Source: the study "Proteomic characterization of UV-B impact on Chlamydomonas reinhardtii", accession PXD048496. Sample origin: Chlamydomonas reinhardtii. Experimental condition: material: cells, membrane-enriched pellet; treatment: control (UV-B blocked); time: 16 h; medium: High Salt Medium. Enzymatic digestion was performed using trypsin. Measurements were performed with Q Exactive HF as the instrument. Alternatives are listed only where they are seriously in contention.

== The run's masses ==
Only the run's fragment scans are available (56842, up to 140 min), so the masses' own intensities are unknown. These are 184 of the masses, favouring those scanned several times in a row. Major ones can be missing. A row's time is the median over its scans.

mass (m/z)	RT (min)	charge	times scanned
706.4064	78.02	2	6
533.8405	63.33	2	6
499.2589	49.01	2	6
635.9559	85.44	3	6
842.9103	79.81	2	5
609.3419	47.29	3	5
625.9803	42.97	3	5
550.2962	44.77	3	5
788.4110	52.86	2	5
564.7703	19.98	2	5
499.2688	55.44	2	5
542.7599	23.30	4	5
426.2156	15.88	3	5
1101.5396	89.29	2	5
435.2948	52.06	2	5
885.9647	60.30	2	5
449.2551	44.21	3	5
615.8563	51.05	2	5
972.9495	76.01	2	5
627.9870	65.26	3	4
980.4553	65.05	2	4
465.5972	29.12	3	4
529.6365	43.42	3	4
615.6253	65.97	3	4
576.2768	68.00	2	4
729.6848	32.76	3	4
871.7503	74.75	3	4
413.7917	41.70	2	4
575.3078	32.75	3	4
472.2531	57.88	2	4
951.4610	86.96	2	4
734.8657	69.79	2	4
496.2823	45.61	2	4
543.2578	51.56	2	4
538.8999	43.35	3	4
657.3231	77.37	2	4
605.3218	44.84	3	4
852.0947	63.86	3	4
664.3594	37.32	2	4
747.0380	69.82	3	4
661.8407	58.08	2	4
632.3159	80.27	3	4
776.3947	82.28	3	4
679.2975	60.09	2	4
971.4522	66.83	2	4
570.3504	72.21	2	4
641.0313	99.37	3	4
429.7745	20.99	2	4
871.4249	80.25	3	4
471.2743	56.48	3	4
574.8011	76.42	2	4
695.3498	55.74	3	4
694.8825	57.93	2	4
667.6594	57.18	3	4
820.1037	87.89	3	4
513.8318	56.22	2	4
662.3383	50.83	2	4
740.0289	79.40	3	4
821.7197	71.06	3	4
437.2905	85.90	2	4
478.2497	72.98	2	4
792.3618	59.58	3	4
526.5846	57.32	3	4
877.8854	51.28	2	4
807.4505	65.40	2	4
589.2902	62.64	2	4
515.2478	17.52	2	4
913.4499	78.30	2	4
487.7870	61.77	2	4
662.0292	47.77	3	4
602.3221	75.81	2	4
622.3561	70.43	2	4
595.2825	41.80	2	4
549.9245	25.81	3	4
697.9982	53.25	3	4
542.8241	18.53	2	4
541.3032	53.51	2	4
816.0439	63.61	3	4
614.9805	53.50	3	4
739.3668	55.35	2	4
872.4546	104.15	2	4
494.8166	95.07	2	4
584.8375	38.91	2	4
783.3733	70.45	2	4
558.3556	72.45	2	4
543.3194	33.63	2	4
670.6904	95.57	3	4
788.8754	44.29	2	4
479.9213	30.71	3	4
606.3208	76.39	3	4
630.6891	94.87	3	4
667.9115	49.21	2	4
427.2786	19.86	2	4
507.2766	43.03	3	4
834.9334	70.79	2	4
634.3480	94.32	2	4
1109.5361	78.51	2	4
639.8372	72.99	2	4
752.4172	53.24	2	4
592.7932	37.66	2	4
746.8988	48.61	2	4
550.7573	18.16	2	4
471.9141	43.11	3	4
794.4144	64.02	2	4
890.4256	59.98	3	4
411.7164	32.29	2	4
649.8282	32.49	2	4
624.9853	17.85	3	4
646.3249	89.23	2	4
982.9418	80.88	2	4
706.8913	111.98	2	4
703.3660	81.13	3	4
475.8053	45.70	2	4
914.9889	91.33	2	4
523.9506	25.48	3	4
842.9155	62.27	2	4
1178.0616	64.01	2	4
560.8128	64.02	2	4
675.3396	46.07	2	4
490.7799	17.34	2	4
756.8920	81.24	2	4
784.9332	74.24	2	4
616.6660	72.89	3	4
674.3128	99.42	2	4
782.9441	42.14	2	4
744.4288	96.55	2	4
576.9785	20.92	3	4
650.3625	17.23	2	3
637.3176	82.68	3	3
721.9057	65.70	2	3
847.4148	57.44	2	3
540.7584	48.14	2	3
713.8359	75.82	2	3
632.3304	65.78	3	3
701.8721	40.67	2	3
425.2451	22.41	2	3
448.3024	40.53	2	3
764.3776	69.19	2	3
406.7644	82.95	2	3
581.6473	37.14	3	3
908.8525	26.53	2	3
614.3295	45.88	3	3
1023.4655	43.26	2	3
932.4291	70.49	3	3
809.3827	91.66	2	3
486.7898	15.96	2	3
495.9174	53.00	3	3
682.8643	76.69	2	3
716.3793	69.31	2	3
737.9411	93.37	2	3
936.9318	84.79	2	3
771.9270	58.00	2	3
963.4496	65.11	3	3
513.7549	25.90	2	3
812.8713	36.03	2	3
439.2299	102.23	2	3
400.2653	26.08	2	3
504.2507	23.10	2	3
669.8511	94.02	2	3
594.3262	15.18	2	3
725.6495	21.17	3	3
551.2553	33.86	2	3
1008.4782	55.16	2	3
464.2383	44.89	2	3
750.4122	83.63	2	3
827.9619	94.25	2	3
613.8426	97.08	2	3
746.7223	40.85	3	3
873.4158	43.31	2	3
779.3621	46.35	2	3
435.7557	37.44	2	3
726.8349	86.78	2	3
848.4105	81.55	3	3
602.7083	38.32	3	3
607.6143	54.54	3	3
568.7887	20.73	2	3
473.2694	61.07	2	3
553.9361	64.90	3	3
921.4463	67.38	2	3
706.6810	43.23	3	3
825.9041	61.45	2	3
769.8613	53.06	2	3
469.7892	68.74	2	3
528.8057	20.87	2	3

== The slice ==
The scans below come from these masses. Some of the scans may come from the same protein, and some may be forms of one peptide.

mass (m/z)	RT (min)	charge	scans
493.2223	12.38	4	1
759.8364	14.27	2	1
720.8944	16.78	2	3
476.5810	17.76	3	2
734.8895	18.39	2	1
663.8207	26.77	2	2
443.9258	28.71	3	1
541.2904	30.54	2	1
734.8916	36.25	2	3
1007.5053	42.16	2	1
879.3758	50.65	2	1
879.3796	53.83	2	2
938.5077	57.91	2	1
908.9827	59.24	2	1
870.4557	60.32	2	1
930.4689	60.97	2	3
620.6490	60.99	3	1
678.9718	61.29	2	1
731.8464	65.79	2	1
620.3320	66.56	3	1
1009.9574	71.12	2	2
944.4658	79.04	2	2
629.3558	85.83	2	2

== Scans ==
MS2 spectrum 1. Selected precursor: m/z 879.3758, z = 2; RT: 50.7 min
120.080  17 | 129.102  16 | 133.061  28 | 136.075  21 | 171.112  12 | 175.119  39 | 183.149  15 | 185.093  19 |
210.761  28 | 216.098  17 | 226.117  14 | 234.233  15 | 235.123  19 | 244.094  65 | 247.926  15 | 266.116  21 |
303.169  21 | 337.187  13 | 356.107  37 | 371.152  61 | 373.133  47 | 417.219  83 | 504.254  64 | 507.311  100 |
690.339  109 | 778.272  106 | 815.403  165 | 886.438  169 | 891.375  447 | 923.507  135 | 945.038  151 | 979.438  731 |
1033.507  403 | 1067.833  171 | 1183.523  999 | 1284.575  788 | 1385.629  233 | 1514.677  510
Fragment annotation:
120.08	immonium F
175.12	y1
216.10	a2
244.09	b2
356.11	b3-17
373.13	b3
417.22	y4
504.25	y5
690.34	y6
891.38	y7-17
979.44	y8
1183.52	y10
1284.58	y11
1385.63	y12
1514.68	y13
Potential peptides:
* DQETTGFAW[+31.9898]WSGNAR | 85%
* something else | 15%

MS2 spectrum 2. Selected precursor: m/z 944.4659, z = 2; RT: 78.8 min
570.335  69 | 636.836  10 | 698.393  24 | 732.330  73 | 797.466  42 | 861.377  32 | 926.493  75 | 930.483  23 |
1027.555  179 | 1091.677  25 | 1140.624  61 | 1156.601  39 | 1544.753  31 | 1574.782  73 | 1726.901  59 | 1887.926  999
Fragment annotation:
732.33	b6
861.38	b7
1027.56	y9
1156.60	y10
1544.75	b13
1574.78	y13
1887.93	parent
Potential peptides:
* [+27.9949]-GIDRFDEPVLSMRPLD | 35%
* something else | 65%

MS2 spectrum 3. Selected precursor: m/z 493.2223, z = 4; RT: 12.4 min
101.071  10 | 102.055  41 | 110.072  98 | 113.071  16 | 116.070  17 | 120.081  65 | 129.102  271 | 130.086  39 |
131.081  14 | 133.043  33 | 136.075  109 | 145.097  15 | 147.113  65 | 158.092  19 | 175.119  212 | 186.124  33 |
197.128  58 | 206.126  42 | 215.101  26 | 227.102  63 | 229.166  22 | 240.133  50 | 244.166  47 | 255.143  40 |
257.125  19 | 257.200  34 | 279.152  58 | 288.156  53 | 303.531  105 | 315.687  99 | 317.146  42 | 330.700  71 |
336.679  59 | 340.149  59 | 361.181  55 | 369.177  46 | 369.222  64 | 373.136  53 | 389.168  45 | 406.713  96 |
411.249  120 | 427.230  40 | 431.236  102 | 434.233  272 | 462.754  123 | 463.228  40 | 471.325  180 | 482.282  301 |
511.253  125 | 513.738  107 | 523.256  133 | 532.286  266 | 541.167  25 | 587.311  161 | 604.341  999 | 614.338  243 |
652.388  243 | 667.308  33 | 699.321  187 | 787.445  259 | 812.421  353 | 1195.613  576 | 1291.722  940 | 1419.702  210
Fragment annotation:
101.07	immonium Q
110.07	immonium H
133.04	immonium C(cam)
158.09	y1-17
175.12	y1
206.13	y3(2+)
340.15	b3
406.71	y7(2+)
411.25	y3
482.28	y4
652.39	y6
812.42	y7
Potential peptides:
* [-17.0265]-QDLM[+15.9949]DSM[+15.9949]KGHC[+57.0215]GIAHVR | 90%

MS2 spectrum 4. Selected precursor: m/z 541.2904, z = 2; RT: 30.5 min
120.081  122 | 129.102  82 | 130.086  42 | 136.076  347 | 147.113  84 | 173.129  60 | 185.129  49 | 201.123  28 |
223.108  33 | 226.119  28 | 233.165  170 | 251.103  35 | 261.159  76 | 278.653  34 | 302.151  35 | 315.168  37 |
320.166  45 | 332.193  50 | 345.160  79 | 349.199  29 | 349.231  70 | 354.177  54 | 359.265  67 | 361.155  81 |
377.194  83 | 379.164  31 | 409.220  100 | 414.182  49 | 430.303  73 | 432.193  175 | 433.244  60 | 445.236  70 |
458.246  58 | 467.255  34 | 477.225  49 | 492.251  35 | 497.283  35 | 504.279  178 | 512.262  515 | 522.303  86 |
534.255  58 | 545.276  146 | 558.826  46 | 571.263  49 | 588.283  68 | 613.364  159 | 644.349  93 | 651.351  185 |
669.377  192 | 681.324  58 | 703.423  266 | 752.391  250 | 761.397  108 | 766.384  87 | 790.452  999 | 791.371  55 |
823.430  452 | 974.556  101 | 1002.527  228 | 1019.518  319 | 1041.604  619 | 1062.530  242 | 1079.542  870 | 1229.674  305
Fragment annotation:
129.10	y1-18
130.09	y1-17
136.08	immonium Y
147.11	y1
345.16	int. C[+57.0215]LA
359.27	y3
361.16	b4-18
379.16	b4
430.30	y4
432.19	int. SC[+57.0215]LA
458.25	int. C[+57.0215]LAL
703.42	y6
790.45	y7
Potential peptides:
* GAYSC[+57.0215]LALVK | 99%

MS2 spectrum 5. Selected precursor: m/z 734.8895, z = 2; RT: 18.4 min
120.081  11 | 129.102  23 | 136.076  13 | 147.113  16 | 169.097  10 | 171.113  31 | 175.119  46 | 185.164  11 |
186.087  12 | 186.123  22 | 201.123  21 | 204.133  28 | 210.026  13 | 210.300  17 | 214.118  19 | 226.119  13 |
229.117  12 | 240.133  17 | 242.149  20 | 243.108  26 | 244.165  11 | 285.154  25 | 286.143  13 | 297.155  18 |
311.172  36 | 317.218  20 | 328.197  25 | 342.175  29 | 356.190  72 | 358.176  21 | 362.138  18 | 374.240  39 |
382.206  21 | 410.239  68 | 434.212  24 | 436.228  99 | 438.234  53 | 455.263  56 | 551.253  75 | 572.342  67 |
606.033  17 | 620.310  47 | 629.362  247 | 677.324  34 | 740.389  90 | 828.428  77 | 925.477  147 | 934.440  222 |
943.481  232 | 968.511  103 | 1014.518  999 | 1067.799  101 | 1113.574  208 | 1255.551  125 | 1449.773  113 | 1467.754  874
Fragment annotation:
129.10	y1-18
147.11	y1
171.11	b2
186.09	int. AN
186.12	y2-18
204.13	y2
214.12	int. NV
242.15	b3
243.11	int. GAN
285.15	int. ANV
317.22	y3
328.20	a4
342.18	int. GANV
356.19	b4
374.24	y4
438.23	b5-17
455.26	b5
572.34	y6
629.36	y7
740.39	y8-17
925.48	y10-18
943.48	y10
1014.52	y11
1113.57	y12
Potential peptides:
* LGANVAS[+27.9949]AQGPTGLGK | 90%

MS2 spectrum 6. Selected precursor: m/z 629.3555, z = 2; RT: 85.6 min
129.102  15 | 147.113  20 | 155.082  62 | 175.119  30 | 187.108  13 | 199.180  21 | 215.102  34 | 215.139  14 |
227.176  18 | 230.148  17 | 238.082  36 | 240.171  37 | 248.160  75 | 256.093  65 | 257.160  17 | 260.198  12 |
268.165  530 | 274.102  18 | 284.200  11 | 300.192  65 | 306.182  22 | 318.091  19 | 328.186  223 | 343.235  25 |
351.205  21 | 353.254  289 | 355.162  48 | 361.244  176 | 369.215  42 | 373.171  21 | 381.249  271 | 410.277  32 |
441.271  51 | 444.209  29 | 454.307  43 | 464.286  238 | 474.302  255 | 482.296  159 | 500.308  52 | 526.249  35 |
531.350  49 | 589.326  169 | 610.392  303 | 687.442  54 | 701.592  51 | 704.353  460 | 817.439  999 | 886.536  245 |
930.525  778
Fragment annotation:
175.12	y1
187.11	a2
199.18	int. LL-28
215.10	b2
227.18	int. LL
257.16	y2-17
300.19	a3
318.09	int. DDS
328.19	b3
441.27	b4
474.30	y4
589.33	y5
704.35	y6
817.44	y7
930.53	y8
Potential peptides:
* [+27.9949]-SVLLIDDSIVR | 90%

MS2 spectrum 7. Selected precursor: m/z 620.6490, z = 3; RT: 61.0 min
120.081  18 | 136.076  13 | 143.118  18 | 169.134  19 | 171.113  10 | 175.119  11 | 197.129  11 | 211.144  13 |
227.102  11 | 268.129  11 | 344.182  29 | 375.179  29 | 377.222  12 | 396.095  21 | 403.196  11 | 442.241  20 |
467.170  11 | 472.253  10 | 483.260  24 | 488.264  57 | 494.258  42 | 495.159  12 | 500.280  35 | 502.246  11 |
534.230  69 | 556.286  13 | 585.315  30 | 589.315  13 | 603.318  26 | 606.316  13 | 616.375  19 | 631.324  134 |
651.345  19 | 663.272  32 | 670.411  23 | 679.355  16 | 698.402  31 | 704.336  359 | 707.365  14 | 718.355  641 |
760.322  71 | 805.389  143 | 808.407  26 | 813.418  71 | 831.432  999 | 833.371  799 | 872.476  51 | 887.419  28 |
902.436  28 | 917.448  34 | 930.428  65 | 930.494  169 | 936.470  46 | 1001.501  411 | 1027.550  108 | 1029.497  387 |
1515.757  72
Fragment annotation:
120.08	immonium F
143.12	a2
169.13	int. PV-28
171.11	b2
197.13	int. PV
211.14	int. PL
227.10	int. EP
268.13	b3-18
344.18	y3
375.18	int. SMR
442.24	b4
483.26	y4-17
488.26	int. LSMR
500.28	y4
534.23	int. DRFD
589.32	b5
606.32	b11-18(2+)
631.32	y5
704.34	b6
718.36	y6
813.42	y7-18
831.43	y7
833.37	b7
902.44	a8
930.43	b8
930.49	y8
1001.50	a9
1027.55	y9
1029.50	b9
Potential peptides:
* GIDRFDEPVLSMRPLD | 99%

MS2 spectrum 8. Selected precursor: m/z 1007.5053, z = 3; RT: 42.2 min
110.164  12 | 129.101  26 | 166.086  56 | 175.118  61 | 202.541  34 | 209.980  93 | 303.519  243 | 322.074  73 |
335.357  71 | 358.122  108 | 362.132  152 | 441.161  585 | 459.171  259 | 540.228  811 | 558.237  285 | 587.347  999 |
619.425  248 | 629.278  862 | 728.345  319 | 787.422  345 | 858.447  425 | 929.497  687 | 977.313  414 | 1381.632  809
Fragment annotation: nothing assigned
Potential peptides: no peptide assigned

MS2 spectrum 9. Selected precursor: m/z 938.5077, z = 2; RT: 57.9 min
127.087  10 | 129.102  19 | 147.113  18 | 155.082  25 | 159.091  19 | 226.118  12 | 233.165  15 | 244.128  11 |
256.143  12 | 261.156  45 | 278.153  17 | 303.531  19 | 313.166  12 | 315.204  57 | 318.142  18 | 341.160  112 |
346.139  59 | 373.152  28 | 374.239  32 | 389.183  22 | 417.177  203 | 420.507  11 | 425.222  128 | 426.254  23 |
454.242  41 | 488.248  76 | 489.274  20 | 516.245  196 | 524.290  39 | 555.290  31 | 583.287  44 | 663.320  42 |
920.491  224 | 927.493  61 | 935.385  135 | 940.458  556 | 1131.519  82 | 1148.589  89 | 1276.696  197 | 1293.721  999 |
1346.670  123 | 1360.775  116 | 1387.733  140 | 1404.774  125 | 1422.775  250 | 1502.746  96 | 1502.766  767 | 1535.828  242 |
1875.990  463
Fragment annotation:
127.09	a2
129.10	y1-18
147.11	y1
155.08	b2
159.09	immonium W
244.13	y2-17
261.16	y2
313.17	a3
341.16	b3
374.24	y3
425.22	int. RGPN
454.24	b4
489.27	y4
555.29	a5
583.29	b5
927.49	y9
1276.70	y12-17
1293.72	y12
1387.73	b13
1404.77	y13-18
1422.78	y13
1502.77	b14
1535.83	y14
Potential peptides:
* GPWLEPLRGPNGLDLNK | 99%

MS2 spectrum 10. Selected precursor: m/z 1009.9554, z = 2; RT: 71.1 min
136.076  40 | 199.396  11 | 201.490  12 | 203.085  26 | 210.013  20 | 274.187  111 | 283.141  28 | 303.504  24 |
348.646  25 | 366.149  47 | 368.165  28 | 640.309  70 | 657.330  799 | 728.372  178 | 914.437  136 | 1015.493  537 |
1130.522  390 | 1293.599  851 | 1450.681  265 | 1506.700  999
Fragment annotation:
136.08	immonium Y
203.09	b2
274.19	y2
283.14	int. APGG
366.15	b3
640.31	y7-17
657.33	y7
728.37	y8
914.44	y9
1015.49	y10
1130.52	y11
1293.60	y12
1506.70	y15
Potential peptides:
* AMYFGGVYDTWAPGGGDVR | 99%

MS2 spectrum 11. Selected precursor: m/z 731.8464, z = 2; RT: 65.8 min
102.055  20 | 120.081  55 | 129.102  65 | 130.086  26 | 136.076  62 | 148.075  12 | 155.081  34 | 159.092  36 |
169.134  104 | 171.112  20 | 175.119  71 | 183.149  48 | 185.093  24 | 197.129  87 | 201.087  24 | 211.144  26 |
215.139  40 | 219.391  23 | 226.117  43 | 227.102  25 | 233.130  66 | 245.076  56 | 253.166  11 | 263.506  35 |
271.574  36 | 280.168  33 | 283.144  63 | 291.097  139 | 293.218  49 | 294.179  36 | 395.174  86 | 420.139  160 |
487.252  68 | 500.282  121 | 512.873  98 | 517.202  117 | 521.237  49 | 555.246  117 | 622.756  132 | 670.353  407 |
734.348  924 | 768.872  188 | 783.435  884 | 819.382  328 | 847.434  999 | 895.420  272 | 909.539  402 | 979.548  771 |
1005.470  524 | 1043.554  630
Fragment annotation:
102.06	immonium E
120.08	immonium F
148.08	a1
291.10	b2
420.14	b3
500.28	y4
670.35	y6-64
734.35	y6
783.44	y7-64
847.43	y7
1043.55	y9
Potential peptides:
* [+27.9949]-FDEPVLSM[+15.9949]RPLD | 85%
* something else | 15%

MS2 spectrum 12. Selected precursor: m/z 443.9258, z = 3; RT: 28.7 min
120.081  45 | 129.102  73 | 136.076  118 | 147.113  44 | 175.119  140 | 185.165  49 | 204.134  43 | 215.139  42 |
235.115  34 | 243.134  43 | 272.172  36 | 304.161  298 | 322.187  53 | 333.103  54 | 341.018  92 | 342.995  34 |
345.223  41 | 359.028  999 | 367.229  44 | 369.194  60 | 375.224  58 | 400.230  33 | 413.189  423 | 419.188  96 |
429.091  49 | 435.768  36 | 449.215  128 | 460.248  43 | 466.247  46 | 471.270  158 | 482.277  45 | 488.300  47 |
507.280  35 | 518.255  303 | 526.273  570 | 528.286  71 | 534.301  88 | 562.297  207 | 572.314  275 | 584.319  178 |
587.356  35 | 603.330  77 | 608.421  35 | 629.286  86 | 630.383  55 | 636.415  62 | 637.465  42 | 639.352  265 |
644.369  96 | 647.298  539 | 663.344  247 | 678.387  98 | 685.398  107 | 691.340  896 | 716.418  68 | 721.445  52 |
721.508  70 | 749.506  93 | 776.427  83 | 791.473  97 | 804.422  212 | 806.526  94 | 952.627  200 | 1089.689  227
Fragment annotation:
129.10	y1-18
147.11	y1
204.13	y2
507.28	b9(2+)
952.63	y9
1089.69	y10
Potential peptides:
* [+27.9949]-DPHGIRPLVLGK | 30%
* something else | 70%

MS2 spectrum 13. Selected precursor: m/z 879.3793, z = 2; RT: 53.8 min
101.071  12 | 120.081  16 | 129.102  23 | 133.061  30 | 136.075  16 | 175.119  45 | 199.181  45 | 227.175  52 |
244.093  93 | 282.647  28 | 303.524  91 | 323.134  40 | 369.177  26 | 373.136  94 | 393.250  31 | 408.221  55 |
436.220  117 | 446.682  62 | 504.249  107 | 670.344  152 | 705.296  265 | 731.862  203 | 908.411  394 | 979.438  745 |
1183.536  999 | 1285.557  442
Same precursor as scan 1, but 3 min later. A modification may sit on another residue here, which would move the fragments between the two sites. Recurring here: that scan's b2, b3, y1, y5, y8 and y10.
Fragment annotation:
101.07	immonium Q
120.08	immonium F
175.12	y1
244.09	b2
373.14	b3
504.25	y5
705.30	y6-17
908.41	y7
979.44	y8
1183.54	y10
Potential peptides:
* DQETTGFAWW[+31.9898]SGNAR | 70%
* DQETTGFAW[+31.9898]WSGNAR | 20%

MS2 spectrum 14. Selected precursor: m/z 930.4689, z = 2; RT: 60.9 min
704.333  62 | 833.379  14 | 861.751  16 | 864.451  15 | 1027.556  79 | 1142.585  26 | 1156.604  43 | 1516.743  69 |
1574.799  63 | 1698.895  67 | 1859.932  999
The same neutral mass as scan 7, in a different charge state and at about the same time. Shared peaks include that scan's b6, b7 and y9.
Fragment annotation:
704.33	b6
833.38	b7
1027.56	y9
1142.59	b10
1156.60	y10
1574.80	y13
1859.93	parent
Potential peptides:
* GIDRFDEPVLSMRPLD | 90%

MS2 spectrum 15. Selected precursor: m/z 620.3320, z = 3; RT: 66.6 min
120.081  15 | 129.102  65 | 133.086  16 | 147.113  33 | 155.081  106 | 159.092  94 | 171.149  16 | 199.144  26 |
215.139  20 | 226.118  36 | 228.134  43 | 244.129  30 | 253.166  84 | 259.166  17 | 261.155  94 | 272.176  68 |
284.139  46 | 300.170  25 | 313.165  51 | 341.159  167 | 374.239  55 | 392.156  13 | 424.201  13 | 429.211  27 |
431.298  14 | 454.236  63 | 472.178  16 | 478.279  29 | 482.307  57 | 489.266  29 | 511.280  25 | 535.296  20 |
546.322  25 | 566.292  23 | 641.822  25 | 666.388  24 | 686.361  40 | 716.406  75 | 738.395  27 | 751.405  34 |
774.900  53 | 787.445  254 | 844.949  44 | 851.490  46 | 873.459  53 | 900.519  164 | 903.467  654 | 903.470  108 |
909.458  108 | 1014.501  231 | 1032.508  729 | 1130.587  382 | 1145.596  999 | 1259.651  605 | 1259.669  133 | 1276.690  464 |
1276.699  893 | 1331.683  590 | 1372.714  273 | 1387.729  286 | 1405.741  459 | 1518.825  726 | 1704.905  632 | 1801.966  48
Relative to scan 9, this peptide measures about 17.03 Da lighter. Recurring here: that scan's b2, b3, y1, y2, y3 and y4. Shifted by that mass: scan 9's y12 to 1276.70, y13 to 1405.74, y14 to 1518.83.
Fragment annotation:
129.10	y1-18
147.11	y1
155.08	b2
159.09	immonium W
244.13	y2-17
261.16	y2
313.17	a3
341.16	b3
374.24	y3
429.21	int. WLE
489.27	y4
751.41	y14-17(2+)
1259.67	y12-17
1276.70	y12
1387.73	y13-18
1405.74	y13
1518.83	y14
1704.91	y15
1801.97	y16
Potential peptides:
* GPWLEPLRGPN[-17.0265]GLDLNK | 65%
* something else | 35%

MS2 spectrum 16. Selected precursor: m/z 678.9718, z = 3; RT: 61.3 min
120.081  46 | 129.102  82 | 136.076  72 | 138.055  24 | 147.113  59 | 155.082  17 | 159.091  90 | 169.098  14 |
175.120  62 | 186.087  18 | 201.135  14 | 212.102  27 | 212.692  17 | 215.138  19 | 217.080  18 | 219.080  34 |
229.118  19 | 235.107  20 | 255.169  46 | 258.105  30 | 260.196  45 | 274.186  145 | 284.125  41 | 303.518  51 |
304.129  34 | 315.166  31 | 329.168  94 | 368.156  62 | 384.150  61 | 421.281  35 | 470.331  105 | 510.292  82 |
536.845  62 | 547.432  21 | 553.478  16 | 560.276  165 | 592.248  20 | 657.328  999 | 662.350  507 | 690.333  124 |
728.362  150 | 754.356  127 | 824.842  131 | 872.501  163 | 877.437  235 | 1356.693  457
Relative to scan 10, the neutral mass is about 16.00 Da heavier. The peaks in common include scan 10's y2, y7 and y8. Moved by the same mass: scan 10's b2 to 219.08.
Fragment annotation:
120.08	immonium F
136.08	immonium Y
155.08	b2-64
159.09	immonium W
175.12	y1
212.10	int. PGG
219.08	b2
274.19	y2
329.17	y7(2+)
368.16	int. YFG
384.15	int. PGGGD
560.28	y6
657.33	y7
728.36	y8
Potential peptides:
* AM[+15.9949]YFGGVYDTWAPGGGDVR | 90%

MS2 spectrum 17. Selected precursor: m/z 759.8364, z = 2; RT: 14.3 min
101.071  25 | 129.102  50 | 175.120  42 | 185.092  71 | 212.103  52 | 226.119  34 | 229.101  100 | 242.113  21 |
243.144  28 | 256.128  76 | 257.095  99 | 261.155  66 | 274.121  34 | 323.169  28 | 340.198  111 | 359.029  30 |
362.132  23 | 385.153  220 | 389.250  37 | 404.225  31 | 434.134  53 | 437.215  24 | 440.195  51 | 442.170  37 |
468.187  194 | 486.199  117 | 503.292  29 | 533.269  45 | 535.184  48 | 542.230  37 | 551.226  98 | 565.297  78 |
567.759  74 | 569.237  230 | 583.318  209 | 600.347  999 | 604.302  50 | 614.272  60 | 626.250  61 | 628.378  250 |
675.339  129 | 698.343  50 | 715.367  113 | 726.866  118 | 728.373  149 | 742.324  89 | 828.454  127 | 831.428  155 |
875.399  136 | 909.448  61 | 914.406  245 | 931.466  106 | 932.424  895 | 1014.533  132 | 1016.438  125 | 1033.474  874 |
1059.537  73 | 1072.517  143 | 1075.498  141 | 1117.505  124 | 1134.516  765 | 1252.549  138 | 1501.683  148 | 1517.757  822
Fragment annotation:
101.07	immonium Q
129.10	y1-18
212.10	int. PN
229.10	a2
243.14	y2-18
257.10	b2
261.16	y2
340.20	int. PNK
385.15	b3
389.25	y3
434.13	int. TGC[+57.0215]D
468.19	b4-18
486.20	b4
503.29	y4
567.76	y10(2+)
569.24	b5-18
583.32	y5-17
600.35	y5
698.34	y6-17
715.37	y6
875.40	y7
914.41	y8-18
932.42	y8
1016.44	y9-17
1033.47	y9
1134.52	y10
Potential peptides:
* C[+39.9949]LQTTGC[+57.0215]DPNKNK | 75%
* something else | 25%

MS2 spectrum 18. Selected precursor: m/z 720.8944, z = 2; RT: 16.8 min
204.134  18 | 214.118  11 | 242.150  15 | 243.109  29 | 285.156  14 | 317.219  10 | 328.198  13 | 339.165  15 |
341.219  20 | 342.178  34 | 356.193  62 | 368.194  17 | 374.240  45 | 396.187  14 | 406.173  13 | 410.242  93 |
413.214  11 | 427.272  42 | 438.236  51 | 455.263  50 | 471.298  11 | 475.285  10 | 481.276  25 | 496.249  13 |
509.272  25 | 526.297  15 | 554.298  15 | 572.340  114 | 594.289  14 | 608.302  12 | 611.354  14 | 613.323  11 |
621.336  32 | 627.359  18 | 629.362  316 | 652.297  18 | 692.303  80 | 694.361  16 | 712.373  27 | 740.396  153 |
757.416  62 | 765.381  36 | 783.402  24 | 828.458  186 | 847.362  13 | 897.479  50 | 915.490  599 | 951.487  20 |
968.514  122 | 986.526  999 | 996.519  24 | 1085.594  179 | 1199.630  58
Against scan 5, the neutral mass is about 27.99 Da lighter. The peaks in common include that scan's b3, b4, b5, y2, y3, y4, y6 and y7. Moved by the same mass: scan 5's y10 to 915.49, y11 to 986.53, y12 to 1085.59.
Fragment annotation:
204.13	y2
214.12	int. NV
242.15	b3
243.11	int. GAN
285.16	int. ANV
317.22	y3
328.20	a4
339.17	b4-17
342.18	int. GANV
356.19	b4
374.24	y4
438.24	b5-17
455.26	b5
475.29	y5
509.27	b6-17
526.30	b6
572.34	y6
611.35	y7-18
629.36	y7
740.40	y8-17
757.42	y8
828.46	y9
897.48	y10-18
915.49	y10
968.51	y11-18
986.53	y11
1085.59	y12
1199.63	y13
Potential peptides:
* LGANVASAQGPTGLGK | 99%

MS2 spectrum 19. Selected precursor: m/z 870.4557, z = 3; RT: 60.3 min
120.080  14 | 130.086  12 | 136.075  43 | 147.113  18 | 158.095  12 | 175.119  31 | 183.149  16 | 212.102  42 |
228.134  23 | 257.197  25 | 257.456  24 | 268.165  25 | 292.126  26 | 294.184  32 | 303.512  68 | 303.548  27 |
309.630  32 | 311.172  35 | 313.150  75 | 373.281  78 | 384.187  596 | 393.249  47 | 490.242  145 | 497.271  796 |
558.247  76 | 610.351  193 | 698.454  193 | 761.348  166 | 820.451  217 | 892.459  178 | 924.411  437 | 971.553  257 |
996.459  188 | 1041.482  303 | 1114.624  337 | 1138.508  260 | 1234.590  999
Fragment annotation:
136.08	immonium Y
158.10	y1-17
175.12	y1
311.17	int. PNV
393.25	int. PPVV
490.24	y4
761.35	y7
820.45	b8
924.41	y8
1234.59	y11
Potential peptides:
* KVYLASASPPVVYPNVYGVDMPSR | 90%

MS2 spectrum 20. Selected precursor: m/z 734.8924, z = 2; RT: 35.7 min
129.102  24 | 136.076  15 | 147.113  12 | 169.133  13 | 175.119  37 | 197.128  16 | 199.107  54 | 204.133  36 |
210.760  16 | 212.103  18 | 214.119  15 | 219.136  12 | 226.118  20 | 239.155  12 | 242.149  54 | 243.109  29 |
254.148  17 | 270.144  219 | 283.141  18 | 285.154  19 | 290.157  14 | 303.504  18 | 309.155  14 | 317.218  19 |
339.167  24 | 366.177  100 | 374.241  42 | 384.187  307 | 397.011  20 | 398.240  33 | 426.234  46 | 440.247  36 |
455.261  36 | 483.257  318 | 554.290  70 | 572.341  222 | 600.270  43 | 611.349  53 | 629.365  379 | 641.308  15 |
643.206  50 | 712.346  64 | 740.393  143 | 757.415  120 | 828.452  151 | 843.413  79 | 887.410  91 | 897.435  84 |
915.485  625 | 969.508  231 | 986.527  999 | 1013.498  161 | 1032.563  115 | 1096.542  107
Same precursor as scan 5, but 17 min later. A modification may sit on another residue here, which would move the fragments between the two sites. The peaks in common include that scan's y1, y2, y3, y4, y6 and y7.
Fragment annotation:
129.10	y1-18
147.11	y1
199.11	b2
204.13	y2
214.12	int. NV
242.15	a3
243.11	int. GAN
270.14	b3
283.14	int. QGP
285.15	int. ANV
317.22	y3
366.18	b4-18
374.24	y4
384.19	b4
426.23	int. PTGLG
455.26	a5
483.26	b5
554.29	b6
572.34	y6
611.35	y7-18
629.37	y7
740.39	y8-17
757.42	y8
828.45	y9
897.44	b10
915.49	y10
969.51	y11-17
986.53	y11
Potential peptides:
* [+27.9949]-LGANVASAQGPTGLGK | 85%
* something else | 15%

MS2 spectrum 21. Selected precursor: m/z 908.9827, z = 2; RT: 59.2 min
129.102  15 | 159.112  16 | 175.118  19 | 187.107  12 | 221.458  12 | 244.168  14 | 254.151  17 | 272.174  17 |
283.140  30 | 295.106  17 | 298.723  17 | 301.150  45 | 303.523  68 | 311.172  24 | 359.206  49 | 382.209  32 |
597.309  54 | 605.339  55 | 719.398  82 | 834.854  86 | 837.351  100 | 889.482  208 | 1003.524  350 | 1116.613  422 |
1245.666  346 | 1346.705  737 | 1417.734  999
Fragment annotation:
159.11	a2
175.12	y1
187.11	b2
272.17	y2
283.14	b4-18
301.15	b4
359.21	y3
382.21	b5-18
605.34	y5
719.40	y6
889.48	y8
1003.52	y9
1116.61	y10
1245.67	y11
1346.71	y12
1417.73	y13
Potential peptides:
* SVGGVATEINAVNFVSPR | 99%

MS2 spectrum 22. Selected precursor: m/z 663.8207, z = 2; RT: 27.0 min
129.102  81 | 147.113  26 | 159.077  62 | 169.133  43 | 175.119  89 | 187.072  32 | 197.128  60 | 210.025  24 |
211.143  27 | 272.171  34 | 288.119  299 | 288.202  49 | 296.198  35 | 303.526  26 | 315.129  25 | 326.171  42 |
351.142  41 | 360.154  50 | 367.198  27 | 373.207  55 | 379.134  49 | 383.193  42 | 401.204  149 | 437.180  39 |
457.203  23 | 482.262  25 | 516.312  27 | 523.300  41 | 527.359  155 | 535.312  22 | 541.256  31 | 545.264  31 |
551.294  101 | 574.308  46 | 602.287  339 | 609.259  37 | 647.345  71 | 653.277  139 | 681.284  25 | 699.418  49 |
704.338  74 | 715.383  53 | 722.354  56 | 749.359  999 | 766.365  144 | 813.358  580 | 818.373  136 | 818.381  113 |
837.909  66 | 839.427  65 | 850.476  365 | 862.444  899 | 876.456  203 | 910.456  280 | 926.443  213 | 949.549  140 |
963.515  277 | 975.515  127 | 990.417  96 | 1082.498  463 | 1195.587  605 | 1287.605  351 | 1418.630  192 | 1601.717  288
Fragment annotation:
159.08	b2
175.12	y1
288.12	b3
373.21	a4
383.19	b4-18
401.20	b4
602.29	y6-64
749.36	y7-64
813.36	y7
862.44	y8-64
926.44	y8
Potential peptides:
* TGEIIFGGETM[+15.9949]R | 99%

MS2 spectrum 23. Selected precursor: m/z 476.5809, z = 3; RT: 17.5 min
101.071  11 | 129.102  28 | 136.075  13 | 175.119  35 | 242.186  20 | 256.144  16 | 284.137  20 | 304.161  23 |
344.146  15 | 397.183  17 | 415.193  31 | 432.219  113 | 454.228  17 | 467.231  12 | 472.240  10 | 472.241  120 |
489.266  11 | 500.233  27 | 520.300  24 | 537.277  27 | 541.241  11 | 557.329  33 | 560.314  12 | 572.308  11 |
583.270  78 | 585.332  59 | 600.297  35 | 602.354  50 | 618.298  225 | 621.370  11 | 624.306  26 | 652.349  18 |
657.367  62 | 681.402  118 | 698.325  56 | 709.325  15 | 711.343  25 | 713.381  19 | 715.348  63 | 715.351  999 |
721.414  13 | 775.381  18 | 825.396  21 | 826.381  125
Fragment annotation:
101.07	immonium Q
175.12	y1
242.19	b2
256.14	int. PW-28
284.14	int. PW
304.16	y2
344.15	int. N[+0.9840]DI
415.19	y3-17
432.22	y3
454.23	b4-18
472.24	b4
541.24	int. PWQE
618.30	y4
698.33	y5-17
713.38	b6
715.35	y5
825.40	y6-18
826.38	y6-17
Potential peptides:
* LKN[+0.9840]DIQPWQER | 98%

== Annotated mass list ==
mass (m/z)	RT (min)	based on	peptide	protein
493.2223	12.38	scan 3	[-17.0265]-QDLM[+15.9949]DSM[+15.9949]KGHC[+57.0215]GIAHVR	amidophosphoribosyltransferase (A0A2K3DSL4)
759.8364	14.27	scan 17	C[+39.9949]LQTTGC[+57.0215]DPNKNK (uncertain)	amidophosphoribosyltransferase (A0A2K3DSL4), if the peptide is right
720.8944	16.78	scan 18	LGANVASAQGPTGLGK	psbC
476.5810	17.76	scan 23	LKN[+0.9840]DIQPWQER	psbC
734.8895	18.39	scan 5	LGANVAS[+27.9949]AQGPTGLGK	psbC
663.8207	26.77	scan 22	TGEIIFGGETM[+15.9949]R	psbC
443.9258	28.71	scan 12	[+27.9949]-DPHGIRPLVLGK (only a guess)	amidophosphoribosyltransferase (A0A2K3DSL4), if the peptide is right
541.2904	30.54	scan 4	GAYSC[+57.0215]LALVK	amidophosphoribosyltransferase (A0A2K3DSL4)
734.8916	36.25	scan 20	[+27.9949]-LGANVASAQGPTGLGK	psbC
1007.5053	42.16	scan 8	unassigned	-
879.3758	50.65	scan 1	DQETTGFAW[+31.9898]WSGNAR	psbC
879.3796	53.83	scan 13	DQETTGFAWW[+31.9898]SGNAR (site uncertain)	psbC
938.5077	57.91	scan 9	GPWLEPLRGPNGLDLNK	psbC
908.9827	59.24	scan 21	SVGGVATEINAVNFVSPR	psbC
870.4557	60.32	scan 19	KVYLASASPPVVYPNVYGVDMPSR	amidophosphoribosyltransferase (A0A2K3DSL4)
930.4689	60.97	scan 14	GIDRFDEPVLSMRPLD	psbC
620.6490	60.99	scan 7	GIDRFDEPVLSMRPLD	psbC
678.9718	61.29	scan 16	AM[+15.9949]YFGGVYDTWAPGGGDVR	psbC
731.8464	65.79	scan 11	[+27.9949]-FDEPVLSM[+15.9949]RPLD	psbC
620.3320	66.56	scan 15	GPWLEPLRGPN[-17.0265]GLDLNK (uncertain)	psbC, if the peptide is right
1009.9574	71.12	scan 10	AMYFGGVYDTWAPGGGDVR	psbC
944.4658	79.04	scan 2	[+27.9949]-GIDRFDEPVLSMRPLD (only a guess)	psbC, if the peptide is right
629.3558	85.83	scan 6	[+27.9949]-SVLLIDDSIVR	amidophosphoribosyltransferase (A0A2K3DSL4)

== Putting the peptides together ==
- Scans 1, 5, 7, 9, 10, 11, 13, 14, 16, 18, 20, 21, 22 and 23: 9 peptides of Photosystem II CP43 reaction center protein (psbC, P10898). These scans cover residues 15-29, 167-185, 312-327, 334-345, 351-378, 394-411 and 446-461 of its 461 residues. Scans 2 and 15 may belong here too.
- Scans 3, 4, 6 and 19: 4 peptides of amidophosphoribosyltransferase (CHLRE_05g234638v5, A0A2K3DSL4). These scans cover residues 138-154, 259-268, 451-461 and 479-502 of its 598 residues. Scans 12 and 17 may belong here too.